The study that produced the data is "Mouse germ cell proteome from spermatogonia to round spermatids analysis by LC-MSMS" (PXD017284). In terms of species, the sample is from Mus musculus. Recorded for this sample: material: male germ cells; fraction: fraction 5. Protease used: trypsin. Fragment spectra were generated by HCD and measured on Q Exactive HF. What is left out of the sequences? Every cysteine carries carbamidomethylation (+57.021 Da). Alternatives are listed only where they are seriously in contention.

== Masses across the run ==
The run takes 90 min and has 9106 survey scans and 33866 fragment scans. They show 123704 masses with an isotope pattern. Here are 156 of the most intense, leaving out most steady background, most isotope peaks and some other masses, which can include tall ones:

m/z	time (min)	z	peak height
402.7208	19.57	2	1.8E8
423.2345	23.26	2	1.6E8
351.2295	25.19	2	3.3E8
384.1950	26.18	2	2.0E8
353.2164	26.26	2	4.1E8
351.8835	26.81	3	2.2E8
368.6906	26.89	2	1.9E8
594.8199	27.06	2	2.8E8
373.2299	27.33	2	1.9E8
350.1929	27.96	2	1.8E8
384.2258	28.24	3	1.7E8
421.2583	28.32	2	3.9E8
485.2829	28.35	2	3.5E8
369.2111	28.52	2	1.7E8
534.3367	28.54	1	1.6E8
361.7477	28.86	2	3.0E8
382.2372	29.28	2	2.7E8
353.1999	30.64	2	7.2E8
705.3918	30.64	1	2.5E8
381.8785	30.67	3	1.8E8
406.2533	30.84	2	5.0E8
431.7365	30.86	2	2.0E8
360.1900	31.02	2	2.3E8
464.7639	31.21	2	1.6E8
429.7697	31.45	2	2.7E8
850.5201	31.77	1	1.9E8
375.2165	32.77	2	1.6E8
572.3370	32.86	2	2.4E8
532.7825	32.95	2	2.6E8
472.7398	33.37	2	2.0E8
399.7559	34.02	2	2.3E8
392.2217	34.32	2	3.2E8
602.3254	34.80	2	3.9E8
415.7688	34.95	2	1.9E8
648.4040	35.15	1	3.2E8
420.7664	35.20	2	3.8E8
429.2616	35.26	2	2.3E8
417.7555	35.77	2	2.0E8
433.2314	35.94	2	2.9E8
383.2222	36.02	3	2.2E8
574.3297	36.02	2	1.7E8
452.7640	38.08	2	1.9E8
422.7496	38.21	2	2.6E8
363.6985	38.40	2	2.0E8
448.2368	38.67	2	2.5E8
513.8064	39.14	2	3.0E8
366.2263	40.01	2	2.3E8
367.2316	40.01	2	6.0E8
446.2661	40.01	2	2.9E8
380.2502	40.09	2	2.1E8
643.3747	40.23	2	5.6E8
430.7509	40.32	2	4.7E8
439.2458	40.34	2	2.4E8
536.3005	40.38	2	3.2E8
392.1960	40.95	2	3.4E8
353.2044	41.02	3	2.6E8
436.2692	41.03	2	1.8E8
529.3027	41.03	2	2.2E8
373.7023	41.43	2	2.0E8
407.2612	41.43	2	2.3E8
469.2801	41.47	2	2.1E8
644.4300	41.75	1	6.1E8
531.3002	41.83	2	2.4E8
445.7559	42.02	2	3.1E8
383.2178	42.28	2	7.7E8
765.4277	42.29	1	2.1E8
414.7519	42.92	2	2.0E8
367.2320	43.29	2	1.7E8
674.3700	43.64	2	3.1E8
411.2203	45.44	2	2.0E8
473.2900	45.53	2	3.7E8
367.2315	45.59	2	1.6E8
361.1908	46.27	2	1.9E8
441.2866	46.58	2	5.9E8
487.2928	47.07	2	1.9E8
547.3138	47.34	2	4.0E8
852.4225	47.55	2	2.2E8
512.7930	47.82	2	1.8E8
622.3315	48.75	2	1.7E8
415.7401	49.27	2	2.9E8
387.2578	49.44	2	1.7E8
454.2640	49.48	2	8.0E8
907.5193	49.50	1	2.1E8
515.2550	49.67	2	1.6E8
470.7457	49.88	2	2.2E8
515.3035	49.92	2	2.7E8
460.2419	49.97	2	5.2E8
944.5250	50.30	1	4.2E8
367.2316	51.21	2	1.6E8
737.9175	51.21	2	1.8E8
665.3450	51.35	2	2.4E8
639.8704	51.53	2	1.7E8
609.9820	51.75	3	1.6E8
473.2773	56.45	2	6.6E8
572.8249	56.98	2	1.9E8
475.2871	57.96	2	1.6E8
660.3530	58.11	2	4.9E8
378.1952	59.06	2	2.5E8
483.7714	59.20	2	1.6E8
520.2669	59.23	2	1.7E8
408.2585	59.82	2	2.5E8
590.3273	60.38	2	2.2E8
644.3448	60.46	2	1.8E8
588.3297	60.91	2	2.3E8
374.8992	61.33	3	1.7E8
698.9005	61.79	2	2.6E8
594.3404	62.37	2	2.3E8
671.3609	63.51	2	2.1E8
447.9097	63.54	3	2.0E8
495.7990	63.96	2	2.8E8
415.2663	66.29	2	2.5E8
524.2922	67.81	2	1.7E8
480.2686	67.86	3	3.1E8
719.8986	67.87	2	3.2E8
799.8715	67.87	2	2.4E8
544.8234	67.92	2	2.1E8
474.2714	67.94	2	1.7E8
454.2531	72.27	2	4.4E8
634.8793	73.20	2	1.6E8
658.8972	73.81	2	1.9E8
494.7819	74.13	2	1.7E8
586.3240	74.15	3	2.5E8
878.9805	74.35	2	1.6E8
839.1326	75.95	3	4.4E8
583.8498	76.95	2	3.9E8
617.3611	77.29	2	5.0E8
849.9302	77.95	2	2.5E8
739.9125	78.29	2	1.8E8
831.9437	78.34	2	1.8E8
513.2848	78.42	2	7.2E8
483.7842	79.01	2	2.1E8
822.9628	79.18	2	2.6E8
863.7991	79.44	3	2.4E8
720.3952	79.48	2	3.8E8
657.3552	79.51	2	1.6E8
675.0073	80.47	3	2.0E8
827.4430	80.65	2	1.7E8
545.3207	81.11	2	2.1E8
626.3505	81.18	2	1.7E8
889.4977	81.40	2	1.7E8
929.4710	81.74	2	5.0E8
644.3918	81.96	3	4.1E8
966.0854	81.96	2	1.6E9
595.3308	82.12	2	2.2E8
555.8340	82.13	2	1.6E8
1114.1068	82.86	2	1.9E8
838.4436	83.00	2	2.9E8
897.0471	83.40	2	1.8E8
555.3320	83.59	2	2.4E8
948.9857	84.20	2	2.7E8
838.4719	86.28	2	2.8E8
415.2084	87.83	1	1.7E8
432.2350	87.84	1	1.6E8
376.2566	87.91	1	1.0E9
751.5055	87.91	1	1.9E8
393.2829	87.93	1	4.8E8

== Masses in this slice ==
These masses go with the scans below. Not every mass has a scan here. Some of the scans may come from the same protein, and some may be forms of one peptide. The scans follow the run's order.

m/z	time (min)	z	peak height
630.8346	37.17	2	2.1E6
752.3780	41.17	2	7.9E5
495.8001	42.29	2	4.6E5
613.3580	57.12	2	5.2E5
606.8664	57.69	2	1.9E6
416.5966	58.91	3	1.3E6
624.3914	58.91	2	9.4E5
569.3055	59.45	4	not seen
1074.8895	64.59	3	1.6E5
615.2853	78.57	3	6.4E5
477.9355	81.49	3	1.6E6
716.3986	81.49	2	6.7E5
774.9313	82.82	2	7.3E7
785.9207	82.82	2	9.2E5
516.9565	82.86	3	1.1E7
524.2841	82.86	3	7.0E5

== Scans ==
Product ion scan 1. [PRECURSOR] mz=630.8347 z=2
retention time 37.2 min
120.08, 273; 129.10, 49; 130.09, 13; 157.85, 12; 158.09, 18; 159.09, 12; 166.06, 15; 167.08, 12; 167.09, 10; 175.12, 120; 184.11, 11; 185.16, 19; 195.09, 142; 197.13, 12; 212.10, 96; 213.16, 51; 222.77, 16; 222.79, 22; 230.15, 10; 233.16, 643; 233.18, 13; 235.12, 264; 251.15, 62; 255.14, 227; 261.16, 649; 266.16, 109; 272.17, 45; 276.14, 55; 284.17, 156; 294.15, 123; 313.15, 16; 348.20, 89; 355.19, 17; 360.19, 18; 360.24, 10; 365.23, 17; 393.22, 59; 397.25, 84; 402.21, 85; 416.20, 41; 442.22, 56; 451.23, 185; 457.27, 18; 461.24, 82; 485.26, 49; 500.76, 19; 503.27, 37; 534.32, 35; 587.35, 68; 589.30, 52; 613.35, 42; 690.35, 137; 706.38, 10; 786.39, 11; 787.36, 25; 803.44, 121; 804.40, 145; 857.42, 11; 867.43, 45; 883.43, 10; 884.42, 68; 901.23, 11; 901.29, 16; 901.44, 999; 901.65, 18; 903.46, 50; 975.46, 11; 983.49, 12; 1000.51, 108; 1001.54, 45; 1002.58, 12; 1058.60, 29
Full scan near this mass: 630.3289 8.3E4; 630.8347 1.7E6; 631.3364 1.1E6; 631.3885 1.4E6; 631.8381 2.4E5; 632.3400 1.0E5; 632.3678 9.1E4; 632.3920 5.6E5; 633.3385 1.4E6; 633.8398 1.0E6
Best match: LFVPNTQTGQR (confident)
Annotated peaks: [(120.08, "immonium F"), (158.09, "y1-NH3"), (175.12, "y1"), (184.11, "int PN-CO"), (197.13, "int VP"), (212.10, "int PN"), (233.16, "a2"), (261.16, "b2"), (313.15, "int PNT"), (442.22, "y8-H2O++"), (451.23, "y8++"), (461.24, "y4"), (500.76, "y9++"), (589.30, "y5"), (690.35, "y6"), (786.39, "y7-H2O"), (883.43, "y8-H2O"), (884.42, "y8-NH3"), (901.44, "y8"), (983.49, "y9-NH3"), (1000.51, "y9")]

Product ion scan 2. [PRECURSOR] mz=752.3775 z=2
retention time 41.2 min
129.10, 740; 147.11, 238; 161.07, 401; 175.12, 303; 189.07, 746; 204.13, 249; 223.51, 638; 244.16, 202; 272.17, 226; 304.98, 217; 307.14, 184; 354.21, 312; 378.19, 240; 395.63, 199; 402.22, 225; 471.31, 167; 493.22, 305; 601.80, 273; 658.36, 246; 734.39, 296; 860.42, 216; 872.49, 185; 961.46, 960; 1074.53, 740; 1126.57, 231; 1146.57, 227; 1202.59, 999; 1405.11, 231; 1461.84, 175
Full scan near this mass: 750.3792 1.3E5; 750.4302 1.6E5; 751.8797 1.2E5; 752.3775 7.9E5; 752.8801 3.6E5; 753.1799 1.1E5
Best match: GMLGALTNRPDSSGK (confident)
Annotated peaks: [(129.10, "y1-H2O"), (147.11, "y1"), (161.07, "a2"), (189.07, "b2"), (204.13, "y2"), (378.19, "y4"), (493.22, "y5"), (601.80, "y12++"), (658.36, "y13++"), (860.42, "y8"), (961.46, "y9"), (1074.53, "y10"), (1126.57, "b11"), (1202.59, "y12")]

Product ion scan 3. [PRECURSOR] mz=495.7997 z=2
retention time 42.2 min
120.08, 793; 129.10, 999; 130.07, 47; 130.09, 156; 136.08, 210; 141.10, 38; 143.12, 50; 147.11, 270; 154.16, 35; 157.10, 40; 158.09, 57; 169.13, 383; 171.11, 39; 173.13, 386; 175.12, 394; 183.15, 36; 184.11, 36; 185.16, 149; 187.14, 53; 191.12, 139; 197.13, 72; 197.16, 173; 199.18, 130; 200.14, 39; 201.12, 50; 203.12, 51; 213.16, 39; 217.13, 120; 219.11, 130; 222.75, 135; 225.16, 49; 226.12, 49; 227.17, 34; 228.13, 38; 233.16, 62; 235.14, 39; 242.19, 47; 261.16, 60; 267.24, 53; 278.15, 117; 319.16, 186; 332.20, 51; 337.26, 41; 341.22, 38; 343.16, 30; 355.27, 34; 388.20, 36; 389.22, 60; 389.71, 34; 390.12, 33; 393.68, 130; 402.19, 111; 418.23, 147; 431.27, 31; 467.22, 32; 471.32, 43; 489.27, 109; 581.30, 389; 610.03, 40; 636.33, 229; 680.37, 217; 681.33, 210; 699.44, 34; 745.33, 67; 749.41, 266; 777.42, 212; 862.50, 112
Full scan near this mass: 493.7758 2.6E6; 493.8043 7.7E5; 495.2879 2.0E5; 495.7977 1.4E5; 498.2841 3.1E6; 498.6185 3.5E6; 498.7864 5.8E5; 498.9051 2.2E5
Best match: KLIFAVGDK (confident)
Annotated peaks: [(120.08, "immonium F"), (129.10, "y1-H2O"), (130.09, "y1-NH3"), (147.11, "y1"), (225.16, "b2-NH3"), (228.13, "int AVG"), (242.19, "b2"), (319.16, "y3"), (332.20, "int IFA"), (337.26, "b3-H2O"), (355.27, "b3"), (418.23, "y4"), (431.27, "int IFAV"), (489.27, "y5"), (636.33, "y6"), (749.41, "y7"), (862.50, "y8")]

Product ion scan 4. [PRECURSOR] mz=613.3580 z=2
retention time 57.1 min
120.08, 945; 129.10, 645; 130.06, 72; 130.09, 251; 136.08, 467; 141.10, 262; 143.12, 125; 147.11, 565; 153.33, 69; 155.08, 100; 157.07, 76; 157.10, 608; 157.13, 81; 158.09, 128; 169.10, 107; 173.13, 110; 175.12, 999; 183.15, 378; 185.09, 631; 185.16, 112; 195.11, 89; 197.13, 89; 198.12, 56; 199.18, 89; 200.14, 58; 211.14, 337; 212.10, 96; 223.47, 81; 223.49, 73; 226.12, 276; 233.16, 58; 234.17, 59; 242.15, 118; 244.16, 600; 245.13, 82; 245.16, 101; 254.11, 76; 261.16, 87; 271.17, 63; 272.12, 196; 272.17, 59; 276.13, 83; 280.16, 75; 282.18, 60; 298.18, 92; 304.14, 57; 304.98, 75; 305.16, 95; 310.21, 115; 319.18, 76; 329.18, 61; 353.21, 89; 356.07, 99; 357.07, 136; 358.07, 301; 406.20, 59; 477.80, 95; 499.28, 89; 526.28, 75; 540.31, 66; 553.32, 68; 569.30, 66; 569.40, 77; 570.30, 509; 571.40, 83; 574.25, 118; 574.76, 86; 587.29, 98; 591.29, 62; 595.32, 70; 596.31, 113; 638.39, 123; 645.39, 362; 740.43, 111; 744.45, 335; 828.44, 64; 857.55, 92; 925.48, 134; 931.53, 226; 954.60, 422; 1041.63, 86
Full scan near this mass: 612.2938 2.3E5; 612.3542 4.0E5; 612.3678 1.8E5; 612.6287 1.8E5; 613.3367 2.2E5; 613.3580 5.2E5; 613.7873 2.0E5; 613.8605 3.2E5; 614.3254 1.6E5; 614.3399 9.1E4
Best match: SPSPLVSLQAVK (confident)
Annotated peaks: [(129.10, "y1-H2O"), (130.09, "y1-NH3"), (147.11, "y1"), (157.10, "a2"), (185.09, "b2"), (254.11, "b3-H2O"), (272.12, "b3"), (280.16, "int SPL-H2O"), (298.18, "int SPL"), (310.21, "int PLV"), (329.18, "int SLQ"), (477.80, "y9++"), (645.39, "y6"), (744.45, "y7"), (857.55, "y8"), (954.60, "y9"), (1041.63, "y10")]

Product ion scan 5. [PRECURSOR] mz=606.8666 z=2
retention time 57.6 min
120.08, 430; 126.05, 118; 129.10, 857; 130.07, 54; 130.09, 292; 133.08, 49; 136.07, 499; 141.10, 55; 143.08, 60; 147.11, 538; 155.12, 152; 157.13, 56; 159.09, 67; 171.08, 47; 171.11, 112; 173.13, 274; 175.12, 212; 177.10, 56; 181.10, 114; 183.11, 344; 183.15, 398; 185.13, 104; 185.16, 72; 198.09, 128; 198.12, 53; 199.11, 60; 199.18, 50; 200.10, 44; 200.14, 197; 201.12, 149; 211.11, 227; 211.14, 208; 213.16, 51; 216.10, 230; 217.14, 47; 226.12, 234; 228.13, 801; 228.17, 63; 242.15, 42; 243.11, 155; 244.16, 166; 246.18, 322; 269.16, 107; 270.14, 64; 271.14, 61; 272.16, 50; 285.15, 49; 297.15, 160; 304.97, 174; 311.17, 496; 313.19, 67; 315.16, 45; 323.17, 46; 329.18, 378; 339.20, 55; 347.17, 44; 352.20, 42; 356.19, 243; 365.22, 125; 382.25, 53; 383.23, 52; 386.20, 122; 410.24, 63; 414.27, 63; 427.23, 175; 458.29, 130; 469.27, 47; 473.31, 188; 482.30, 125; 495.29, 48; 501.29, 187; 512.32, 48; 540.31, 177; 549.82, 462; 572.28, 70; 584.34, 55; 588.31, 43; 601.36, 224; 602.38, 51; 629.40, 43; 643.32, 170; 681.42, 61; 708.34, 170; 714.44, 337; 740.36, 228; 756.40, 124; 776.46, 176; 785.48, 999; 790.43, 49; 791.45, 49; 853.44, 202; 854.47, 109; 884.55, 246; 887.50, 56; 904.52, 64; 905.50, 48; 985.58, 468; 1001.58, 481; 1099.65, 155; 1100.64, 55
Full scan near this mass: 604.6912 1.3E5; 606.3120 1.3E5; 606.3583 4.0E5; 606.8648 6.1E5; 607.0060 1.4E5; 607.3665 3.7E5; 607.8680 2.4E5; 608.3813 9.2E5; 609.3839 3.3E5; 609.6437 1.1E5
Best match: INTVAIQNIVK (confident)
Annotated peaks: [(129.10, "y1-H2O"), (130.09, "y1-NH3"), (147.11, "y1"), (200.14, "a2"), (211.11, "b2-NH3"), (228.13, "b2"), (228.17, "y2-H2O"), (246.18, "y2"), (272.16, "int TVA"), (297.15, "int NTV-H2O"), (311.17, "b3-H2O"), (313.19, "int AIQ"), (315.16, "int NTV"), (329.18, "b3"), (356.19, "int IQN"), (386.20, "int NTVA"), (410.24, "b4-H2O"), (427.23, "int AIQN"), (469.27, "int IQNI"), (473.31, "y4"), (601.36, "y5"), (714.44, "y6"), (785.48, "y7"), (854.47, "b8"), (884.55, "y8"), (1099.65, "y10")]

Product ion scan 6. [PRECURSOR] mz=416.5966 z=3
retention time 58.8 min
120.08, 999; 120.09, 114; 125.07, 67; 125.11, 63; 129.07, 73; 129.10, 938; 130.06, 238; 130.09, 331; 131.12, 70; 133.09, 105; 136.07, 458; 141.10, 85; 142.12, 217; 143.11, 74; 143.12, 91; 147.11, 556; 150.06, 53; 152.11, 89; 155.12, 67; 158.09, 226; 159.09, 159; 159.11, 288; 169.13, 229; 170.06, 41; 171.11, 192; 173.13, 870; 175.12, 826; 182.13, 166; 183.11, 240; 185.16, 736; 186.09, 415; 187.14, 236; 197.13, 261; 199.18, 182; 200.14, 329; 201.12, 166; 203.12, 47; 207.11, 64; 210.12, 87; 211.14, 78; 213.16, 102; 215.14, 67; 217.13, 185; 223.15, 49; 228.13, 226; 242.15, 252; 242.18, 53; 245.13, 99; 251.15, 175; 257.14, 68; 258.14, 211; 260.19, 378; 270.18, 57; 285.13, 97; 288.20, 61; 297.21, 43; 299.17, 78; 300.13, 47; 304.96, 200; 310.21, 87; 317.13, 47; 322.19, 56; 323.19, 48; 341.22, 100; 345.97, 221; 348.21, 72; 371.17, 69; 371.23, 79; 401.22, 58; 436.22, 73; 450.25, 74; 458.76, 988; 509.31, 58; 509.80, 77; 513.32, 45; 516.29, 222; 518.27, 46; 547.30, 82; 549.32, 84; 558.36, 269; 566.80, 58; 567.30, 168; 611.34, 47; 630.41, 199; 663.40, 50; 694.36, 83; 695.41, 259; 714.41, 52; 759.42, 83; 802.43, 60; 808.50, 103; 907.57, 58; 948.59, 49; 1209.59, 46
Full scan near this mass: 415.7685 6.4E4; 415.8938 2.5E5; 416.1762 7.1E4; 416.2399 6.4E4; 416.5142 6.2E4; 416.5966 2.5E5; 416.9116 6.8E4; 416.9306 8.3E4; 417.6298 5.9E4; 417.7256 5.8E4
Best match: VIQVLHGLQLK (confident)
Annotated peaks: [(129.10, "y1-H2O"), (130.09, "y1-NH3"), (147.11, "y1"), (185.16, "a2"), (213.16, "b2"), (242.18, "y2-H2O"), (260.19, "y2"), (341.22, "b3"), (348.21, "y6++"), (371.23, "y3-NH3"), (509.80, "y9-NH3++"), (558.36, "y5"), (695.41, "y6"), (808.50, "y7"), (907.57, "y8")]

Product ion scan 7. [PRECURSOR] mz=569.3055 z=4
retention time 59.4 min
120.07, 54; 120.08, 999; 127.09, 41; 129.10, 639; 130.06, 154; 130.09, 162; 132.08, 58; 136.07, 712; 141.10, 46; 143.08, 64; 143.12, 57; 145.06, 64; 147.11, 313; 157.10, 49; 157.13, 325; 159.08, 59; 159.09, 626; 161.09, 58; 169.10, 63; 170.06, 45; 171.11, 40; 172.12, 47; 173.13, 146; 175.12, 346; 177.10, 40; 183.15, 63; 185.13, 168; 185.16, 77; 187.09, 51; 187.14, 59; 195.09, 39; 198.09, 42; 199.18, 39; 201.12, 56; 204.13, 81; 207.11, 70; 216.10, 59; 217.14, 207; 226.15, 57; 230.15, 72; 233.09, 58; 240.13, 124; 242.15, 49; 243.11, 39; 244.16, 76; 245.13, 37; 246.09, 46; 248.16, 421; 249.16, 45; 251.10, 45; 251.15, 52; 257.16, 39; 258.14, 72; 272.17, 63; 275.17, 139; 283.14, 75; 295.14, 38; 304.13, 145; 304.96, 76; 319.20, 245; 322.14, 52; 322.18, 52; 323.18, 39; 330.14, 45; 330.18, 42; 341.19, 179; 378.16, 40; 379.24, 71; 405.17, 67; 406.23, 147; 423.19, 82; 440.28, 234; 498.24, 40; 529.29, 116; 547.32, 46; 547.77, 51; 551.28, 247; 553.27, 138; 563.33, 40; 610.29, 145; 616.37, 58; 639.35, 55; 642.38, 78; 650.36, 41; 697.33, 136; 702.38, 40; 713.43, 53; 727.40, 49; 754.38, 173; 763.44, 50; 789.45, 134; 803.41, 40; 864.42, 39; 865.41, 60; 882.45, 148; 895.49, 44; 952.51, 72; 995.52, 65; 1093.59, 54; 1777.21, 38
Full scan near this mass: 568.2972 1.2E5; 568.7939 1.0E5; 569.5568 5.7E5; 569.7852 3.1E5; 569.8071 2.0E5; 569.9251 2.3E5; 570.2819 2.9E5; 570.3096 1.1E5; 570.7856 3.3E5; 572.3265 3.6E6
Best match: KLHPAAFQSLWLQDAQVHGK (fairly confident)
Annotated peaks: [(120.08, "immonium F"), (127.09, "b3+++"), (129.10, "y1-H2O"), (130.09, "y1-NH3"), (147.11, "y1"), (159.09, "immonium W"), (204.13, "y2"), (240.13, "int PAA"), (323.18, "y3-H2O"), (341.19, "y3"), (379.24, "b3"), (547.32, "b10++"), (551.28, "y5-NH3"), (639.35, "y6"), (754.38, "y7"), (864.42, "y8-H2O"), (865.41, "y8-NH3"), (882.45, "y8"), (995.52, "y9"), (1093.59, "b10")]
Apparently also in the isolation window: ALYFISPTPK, charge 2, m/z 568.82; its peaks: b2 185.13, y2 244.16, y5 529.29, y6 642.38, y7 789.45, y8 952.51

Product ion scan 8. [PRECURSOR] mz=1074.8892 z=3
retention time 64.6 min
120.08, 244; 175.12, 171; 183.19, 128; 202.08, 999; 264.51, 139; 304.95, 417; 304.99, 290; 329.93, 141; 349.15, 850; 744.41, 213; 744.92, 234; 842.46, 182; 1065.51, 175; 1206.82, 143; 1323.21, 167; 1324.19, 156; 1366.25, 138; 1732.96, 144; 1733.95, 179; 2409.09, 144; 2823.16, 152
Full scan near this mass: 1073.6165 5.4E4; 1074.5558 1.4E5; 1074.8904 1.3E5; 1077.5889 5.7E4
Best match: no confident match

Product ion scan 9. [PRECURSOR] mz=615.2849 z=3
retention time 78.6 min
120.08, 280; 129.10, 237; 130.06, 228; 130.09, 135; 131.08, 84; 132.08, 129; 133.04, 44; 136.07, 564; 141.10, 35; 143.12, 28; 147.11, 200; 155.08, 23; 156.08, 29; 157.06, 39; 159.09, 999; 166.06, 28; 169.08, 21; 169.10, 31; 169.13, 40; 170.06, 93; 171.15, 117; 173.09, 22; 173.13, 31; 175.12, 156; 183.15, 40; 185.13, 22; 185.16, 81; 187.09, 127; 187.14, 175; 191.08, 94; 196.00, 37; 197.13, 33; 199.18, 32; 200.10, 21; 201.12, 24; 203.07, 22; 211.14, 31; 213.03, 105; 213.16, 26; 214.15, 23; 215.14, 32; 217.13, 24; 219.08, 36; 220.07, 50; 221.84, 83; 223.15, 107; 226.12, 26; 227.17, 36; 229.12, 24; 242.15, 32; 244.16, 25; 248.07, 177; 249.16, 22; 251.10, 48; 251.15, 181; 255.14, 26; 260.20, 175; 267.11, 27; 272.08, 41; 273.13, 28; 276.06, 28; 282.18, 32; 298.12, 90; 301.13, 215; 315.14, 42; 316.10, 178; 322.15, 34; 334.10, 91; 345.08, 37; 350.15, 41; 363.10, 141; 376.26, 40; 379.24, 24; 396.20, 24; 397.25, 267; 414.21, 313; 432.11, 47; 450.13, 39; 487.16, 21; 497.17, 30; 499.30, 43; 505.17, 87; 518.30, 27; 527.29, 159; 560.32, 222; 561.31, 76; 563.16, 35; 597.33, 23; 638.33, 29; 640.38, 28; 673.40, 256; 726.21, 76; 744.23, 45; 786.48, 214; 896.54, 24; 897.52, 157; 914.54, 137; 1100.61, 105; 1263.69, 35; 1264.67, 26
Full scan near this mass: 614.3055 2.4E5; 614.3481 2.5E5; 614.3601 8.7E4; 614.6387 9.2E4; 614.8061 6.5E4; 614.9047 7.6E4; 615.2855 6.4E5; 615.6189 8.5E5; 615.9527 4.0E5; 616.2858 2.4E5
Best match: SCDSMYWQILYHIK (confident)
Annotated peaks: [(129.10, "y1-H2O"), (130.09, "y1-NH3"), (133.04, "immonium C(cam)"), (136.07, "immonium Y"), (147.11, "y1"), (159.09, "immonium W"), (191.08, "int SM-CO"), (199.18, "int IL-CO"), (203.07, "int DS"), (214.15, "int QI-CO"), (219.08, "int SM"), (220.07, "a2"), (223.15, "int HI-CO"), (227.17, "int IL"), (242.15, "int QI"), (248.07, "b2"), (251.15, "int HI"), (260.20, "y2"), (273.13, "int YH-CO"), (276.06, "int CD"), (301.13, "int YH"), (315.14, "int WQ"), (316.10, "int DSM-H2O"), (322.15, "int YW-CO"), (334.10, "int DSM"), (345.08, "b3-H2O"), (350.15, "int YW"), (363.10, "b3"), (397.25, "y3"), (414.21, "int LYH"), (432.11, "b4-H2O"), (450.13, "b4"), (518.30, "int QILY"), (527.29, "int ILYH"), (560.32, "y4"), (563.16, "b5-H2O"), (673.40, "y5"), (726.21, "b6-H2O"), (744.23, "b6"), (786.48, "y6"), (897.52, "y7-NH3"), (914.54, "y7"), (1100.61, "y8"), (1263.69, "y9")]

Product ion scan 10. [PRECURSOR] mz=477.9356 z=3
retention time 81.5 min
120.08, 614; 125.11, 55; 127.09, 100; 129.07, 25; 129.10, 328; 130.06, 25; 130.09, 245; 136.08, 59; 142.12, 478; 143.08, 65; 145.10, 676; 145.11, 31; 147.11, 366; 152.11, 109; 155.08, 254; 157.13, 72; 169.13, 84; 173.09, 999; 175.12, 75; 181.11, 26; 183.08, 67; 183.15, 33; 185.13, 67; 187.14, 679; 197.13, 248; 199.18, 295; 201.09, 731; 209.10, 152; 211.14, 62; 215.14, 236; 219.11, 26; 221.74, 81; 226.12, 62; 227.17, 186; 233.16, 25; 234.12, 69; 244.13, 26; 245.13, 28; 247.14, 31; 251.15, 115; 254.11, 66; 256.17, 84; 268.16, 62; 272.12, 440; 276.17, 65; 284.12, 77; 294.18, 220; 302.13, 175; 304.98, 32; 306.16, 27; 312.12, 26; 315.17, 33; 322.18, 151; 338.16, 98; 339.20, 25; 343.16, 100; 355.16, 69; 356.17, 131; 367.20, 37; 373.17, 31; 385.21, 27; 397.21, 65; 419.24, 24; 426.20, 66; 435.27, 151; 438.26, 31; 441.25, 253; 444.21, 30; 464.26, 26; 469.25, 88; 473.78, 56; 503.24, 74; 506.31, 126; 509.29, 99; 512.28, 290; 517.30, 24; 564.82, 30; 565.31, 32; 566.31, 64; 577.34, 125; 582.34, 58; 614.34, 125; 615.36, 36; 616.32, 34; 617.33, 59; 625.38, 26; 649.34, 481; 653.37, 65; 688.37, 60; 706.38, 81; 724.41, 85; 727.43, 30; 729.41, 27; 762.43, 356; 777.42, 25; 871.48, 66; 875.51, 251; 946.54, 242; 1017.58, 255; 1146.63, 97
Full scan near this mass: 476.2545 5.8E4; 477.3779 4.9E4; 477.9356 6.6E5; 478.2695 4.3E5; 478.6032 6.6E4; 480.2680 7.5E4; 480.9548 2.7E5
Best match: ITAEAALLHAFFK (confident)
Annotated peaks: [(120.08, "immonium F"), (129.10, "y1-H2O"), (130.09, "y1-NH3"), (147.11, "y1"), (187.14, "a2"), (197.13, "b2-H2O"), (215.14, "b2"), (254.11, "int AEA-H2O"), (256.17, "int AAL"), (268.16, "b3-H2O"), (272.12, "int AEA"), (276.17, "y2-H2O"), (284.12, "int TAE-H2O"), (294.18, "y2"), (302.13, "int TAE"), (322.18, "int LHA"), (343.16, "int AEAA"), (356.17, "int HAF"), (373.17, "int TAEA"), (385.21, "int EAAL"), (397.21, "b4-H2O"), (435.27, "int ALLH"), (438.26, "y7++"), (441.25, "y3"), (469.25, "int LHAF"), (473.78, "y8++"), (509.29, "y9++"), (512.28, "y4"), (564.82, "y10-H2O++"), (565.31, "y10-H2O++ M+1"), (649.34, "y5"), (762.43, "y6"), (875.51, "y7"), (946.54, "y8"), (1017.58, "y9"), (1146.63, "y10")]

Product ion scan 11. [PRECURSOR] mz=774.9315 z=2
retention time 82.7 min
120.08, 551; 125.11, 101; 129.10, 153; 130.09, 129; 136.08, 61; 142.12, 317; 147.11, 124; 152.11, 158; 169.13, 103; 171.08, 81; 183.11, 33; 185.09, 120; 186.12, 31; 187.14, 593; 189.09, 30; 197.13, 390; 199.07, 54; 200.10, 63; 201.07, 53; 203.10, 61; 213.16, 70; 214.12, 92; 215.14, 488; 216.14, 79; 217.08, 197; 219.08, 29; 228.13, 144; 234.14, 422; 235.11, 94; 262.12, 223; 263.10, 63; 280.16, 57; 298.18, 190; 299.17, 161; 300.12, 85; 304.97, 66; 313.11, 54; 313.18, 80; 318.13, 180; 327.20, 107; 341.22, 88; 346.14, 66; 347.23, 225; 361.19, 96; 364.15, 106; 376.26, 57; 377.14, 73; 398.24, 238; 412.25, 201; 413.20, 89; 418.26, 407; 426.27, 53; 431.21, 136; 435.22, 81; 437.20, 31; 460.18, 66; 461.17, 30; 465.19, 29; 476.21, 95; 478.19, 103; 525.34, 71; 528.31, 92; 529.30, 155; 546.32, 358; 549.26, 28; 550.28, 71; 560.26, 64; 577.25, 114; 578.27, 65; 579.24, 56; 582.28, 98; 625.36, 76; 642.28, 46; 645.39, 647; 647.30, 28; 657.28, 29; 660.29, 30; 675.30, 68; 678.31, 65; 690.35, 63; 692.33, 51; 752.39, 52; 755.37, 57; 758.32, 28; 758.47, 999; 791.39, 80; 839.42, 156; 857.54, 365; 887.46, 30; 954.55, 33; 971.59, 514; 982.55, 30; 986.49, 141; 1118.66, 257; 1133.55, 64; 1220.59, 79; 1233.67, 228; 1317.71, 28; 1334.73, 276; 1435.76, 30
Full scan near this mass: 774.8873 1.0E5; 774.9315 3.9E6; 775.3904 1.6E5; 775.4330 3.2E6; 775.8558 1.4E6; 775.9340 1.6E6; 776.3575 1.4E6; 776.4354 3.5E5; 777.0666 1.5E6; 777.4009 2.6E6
Best match: LTTDFNVIVQALSK (confident)
Annotated peaks: [(120.08, "immonium F"), (129.10, "y1-H2O"), (130.09, "y1-NH3"), (147.11, "y1"), (185.09, "int TT-H2O"), (186.12, "int NV-CO"), (187.14, "a2"), (189.09, "int TD-CO"), (197.13, "b2-H2O"), (199.07, "int TD-H2O"), (200.10, "int QA"), (203.10, "int TT"), (213.16, "int VI"), (214.12, "int NV"), (215.14, "b2"), (216.14, "y2-H2O"), (217.08, "int TD"), (228.13, "int VQ"), (234.14, "y2"), (235.11, "int DF-CO"), (262.12, "int FN"), (263.10, "int DF"), (298.18, "b3-H2O"), (299.17, "int VQA"), (300.12, "int TTD-H2O"), (313.18, "int QAL"), (318.13, "int TTD"), (327.20, "int NVI"), (341.22, "int IVQ"), (346.14, "int TDF-H2O"), (347.23, "y3"), (361.19, "int FNV"), (364.15, "int TDF"), (377.14, "int DFN"), (412.25, "int IVQA"), (413.20, "b4-H2O"), (418.26, "y4"), (426.27, "int NVIV"), (431.21, "b4"), (465.19, "int TTDF"), (476.21, "int DFNV"), (478.19, "int TDFN"), (528.31, "y5-H2O"), (529.30, "y5-NH3"), (546.32, "y5"), (550.28, "a5"), (578.27, "b5"), (645.39, "y6"), (675.30, "b6-NH3"), (692.33, "b6"), (758.47, "y7"), (791.39, "b7"), (857.54, "y8"), (887.46, "b8-NH3"), (954.55, "y9-NH3"), (971.59, "y9"), (1118.66, "y10"), (1233.67, "y11"), (1317.71, "y12-NH3"), (1334.73, "y12"), (1435.76, "y13")]

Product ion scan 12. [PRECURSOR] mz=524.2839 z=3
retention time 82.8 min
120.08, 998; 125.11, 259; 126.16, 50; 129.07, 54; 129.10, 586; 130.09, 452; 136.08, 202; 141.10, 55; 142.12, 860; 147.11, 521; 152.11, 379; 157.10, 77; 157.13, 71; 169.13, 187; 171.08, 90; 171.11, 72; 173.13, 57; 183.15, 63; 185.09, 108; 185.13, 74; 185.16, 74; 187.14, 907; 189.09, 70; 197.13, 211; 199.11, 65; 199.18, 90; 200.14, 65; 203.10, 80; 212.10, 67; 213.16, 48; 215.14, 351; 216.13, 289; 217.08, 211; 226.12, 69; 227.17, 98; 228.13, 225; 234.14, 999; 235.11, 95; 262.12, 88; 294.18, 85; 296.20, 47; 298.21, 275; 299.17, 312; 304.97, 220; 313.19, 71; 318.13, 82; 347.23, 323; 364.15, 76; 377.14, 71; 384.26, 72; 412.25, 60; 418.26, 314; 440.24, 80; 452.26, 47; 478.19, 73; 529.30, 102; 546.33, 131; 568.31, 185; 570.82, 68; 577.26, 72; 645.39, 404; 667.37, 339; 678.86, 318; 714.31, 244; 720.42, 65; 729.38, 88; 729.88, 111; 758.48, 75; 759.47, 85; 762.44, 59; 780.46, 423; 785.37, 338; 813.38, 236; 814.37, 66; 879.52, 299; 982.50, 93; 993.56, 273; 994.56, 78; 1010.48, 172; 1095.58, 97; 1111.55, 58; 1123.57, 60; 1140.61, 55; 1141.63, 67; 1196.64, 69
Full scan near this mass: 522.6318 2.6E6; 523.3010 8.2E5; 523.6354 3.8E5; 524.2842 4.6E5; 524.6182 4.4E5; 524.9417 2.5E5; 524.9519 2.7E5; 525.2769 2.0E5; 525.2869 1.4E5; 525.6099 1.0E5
Best match: not identified

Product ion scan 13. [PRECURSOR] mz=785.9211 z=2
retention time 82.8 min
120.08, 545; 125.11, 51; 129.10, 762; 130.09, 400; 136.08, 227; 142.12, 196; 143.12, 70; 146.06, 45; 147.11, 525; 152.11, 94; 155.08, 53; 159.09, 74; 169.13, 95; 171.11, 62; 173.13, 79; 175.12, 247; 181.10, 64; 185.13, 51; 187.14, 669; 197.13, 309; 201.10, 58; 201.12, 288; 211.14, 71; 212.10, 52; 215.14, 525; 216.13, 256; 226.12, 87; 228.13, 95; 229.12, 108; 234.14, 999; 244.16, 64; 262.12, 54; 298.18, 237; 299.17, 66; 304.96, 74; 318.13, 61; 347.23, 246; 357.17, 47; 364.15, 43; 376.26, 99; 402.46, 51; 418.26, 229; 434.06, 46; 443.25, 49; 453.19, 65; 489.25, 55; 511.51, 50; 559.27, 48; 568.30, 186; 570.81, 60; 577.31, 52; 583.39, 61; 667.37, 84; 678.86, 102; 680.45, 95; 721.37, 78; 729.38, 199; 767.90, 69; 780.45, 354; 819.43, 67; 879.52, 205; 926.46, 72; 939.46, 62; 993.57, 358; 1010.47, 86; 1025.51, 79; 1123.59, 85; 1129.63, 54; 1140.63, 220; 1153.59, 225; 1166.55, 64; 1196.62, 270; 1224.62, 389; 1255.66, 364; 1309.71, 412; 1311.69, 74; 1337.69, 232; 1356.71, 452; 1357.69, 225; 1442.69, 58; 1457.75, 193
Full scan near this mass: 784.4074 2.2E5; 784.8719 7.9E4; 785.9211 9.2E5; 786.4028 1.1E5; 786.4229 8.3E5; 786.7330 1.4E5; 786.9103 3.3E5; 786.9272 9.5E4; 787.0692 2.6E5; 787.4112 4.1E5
Best match: unknown

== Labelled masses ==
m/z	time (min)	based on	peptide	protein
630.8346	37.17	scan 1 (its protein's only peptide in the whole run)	LFVPNTQTGQR	Ocrl (rests on one peptide)
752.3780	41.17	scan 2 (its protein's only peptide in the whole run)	GMLGALTNRPDSSGK	Fam219b (rests on one peptide)
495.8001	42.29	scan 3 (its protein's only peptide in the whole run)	KLIFAVGDK	Helb (rests on one peptide)
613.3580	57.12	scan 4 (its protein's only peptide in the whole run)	SPSPLVSLQAVK	Hps5 (rests on one peptide)
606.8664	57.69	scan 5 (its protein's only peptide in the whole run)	INTVAIQNIVK	Pramel13 (rests on one peptide)
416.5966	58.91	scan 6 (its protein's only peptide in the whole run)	VIQVLHGLQLK	Phf20 (rests on one peptide)
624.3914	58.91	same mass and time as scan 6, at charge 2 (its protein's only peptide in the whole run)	VIQVLHGLQLK	Phf20 (rests on one peptide)
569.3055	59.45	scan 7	KLHPAAFQSLWLQDAQVHGK	Neil2
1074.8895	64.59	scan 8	unlabelled	-
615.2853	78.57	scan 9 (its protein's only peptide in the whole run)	SCDSMYWQILYHIK	Tcl1a (rests on one peptide)
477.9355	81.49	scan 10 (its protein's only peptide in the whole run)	ITAEAALLHAFFK	Cdc7 (rests on one peptide)
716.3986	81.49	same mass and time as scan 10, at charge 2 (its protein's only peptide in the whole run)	ITAEAALLHAFFK	Cdc7 (rests on one peptide)
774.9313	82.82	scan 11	LTTDFNVIVQALSK	Ssb
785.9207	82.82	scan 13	unlabelled	-
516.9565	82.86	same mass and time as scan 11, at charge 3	LTTDFNVIVQALSK	Ssb
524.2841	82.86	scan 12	unlabelled	-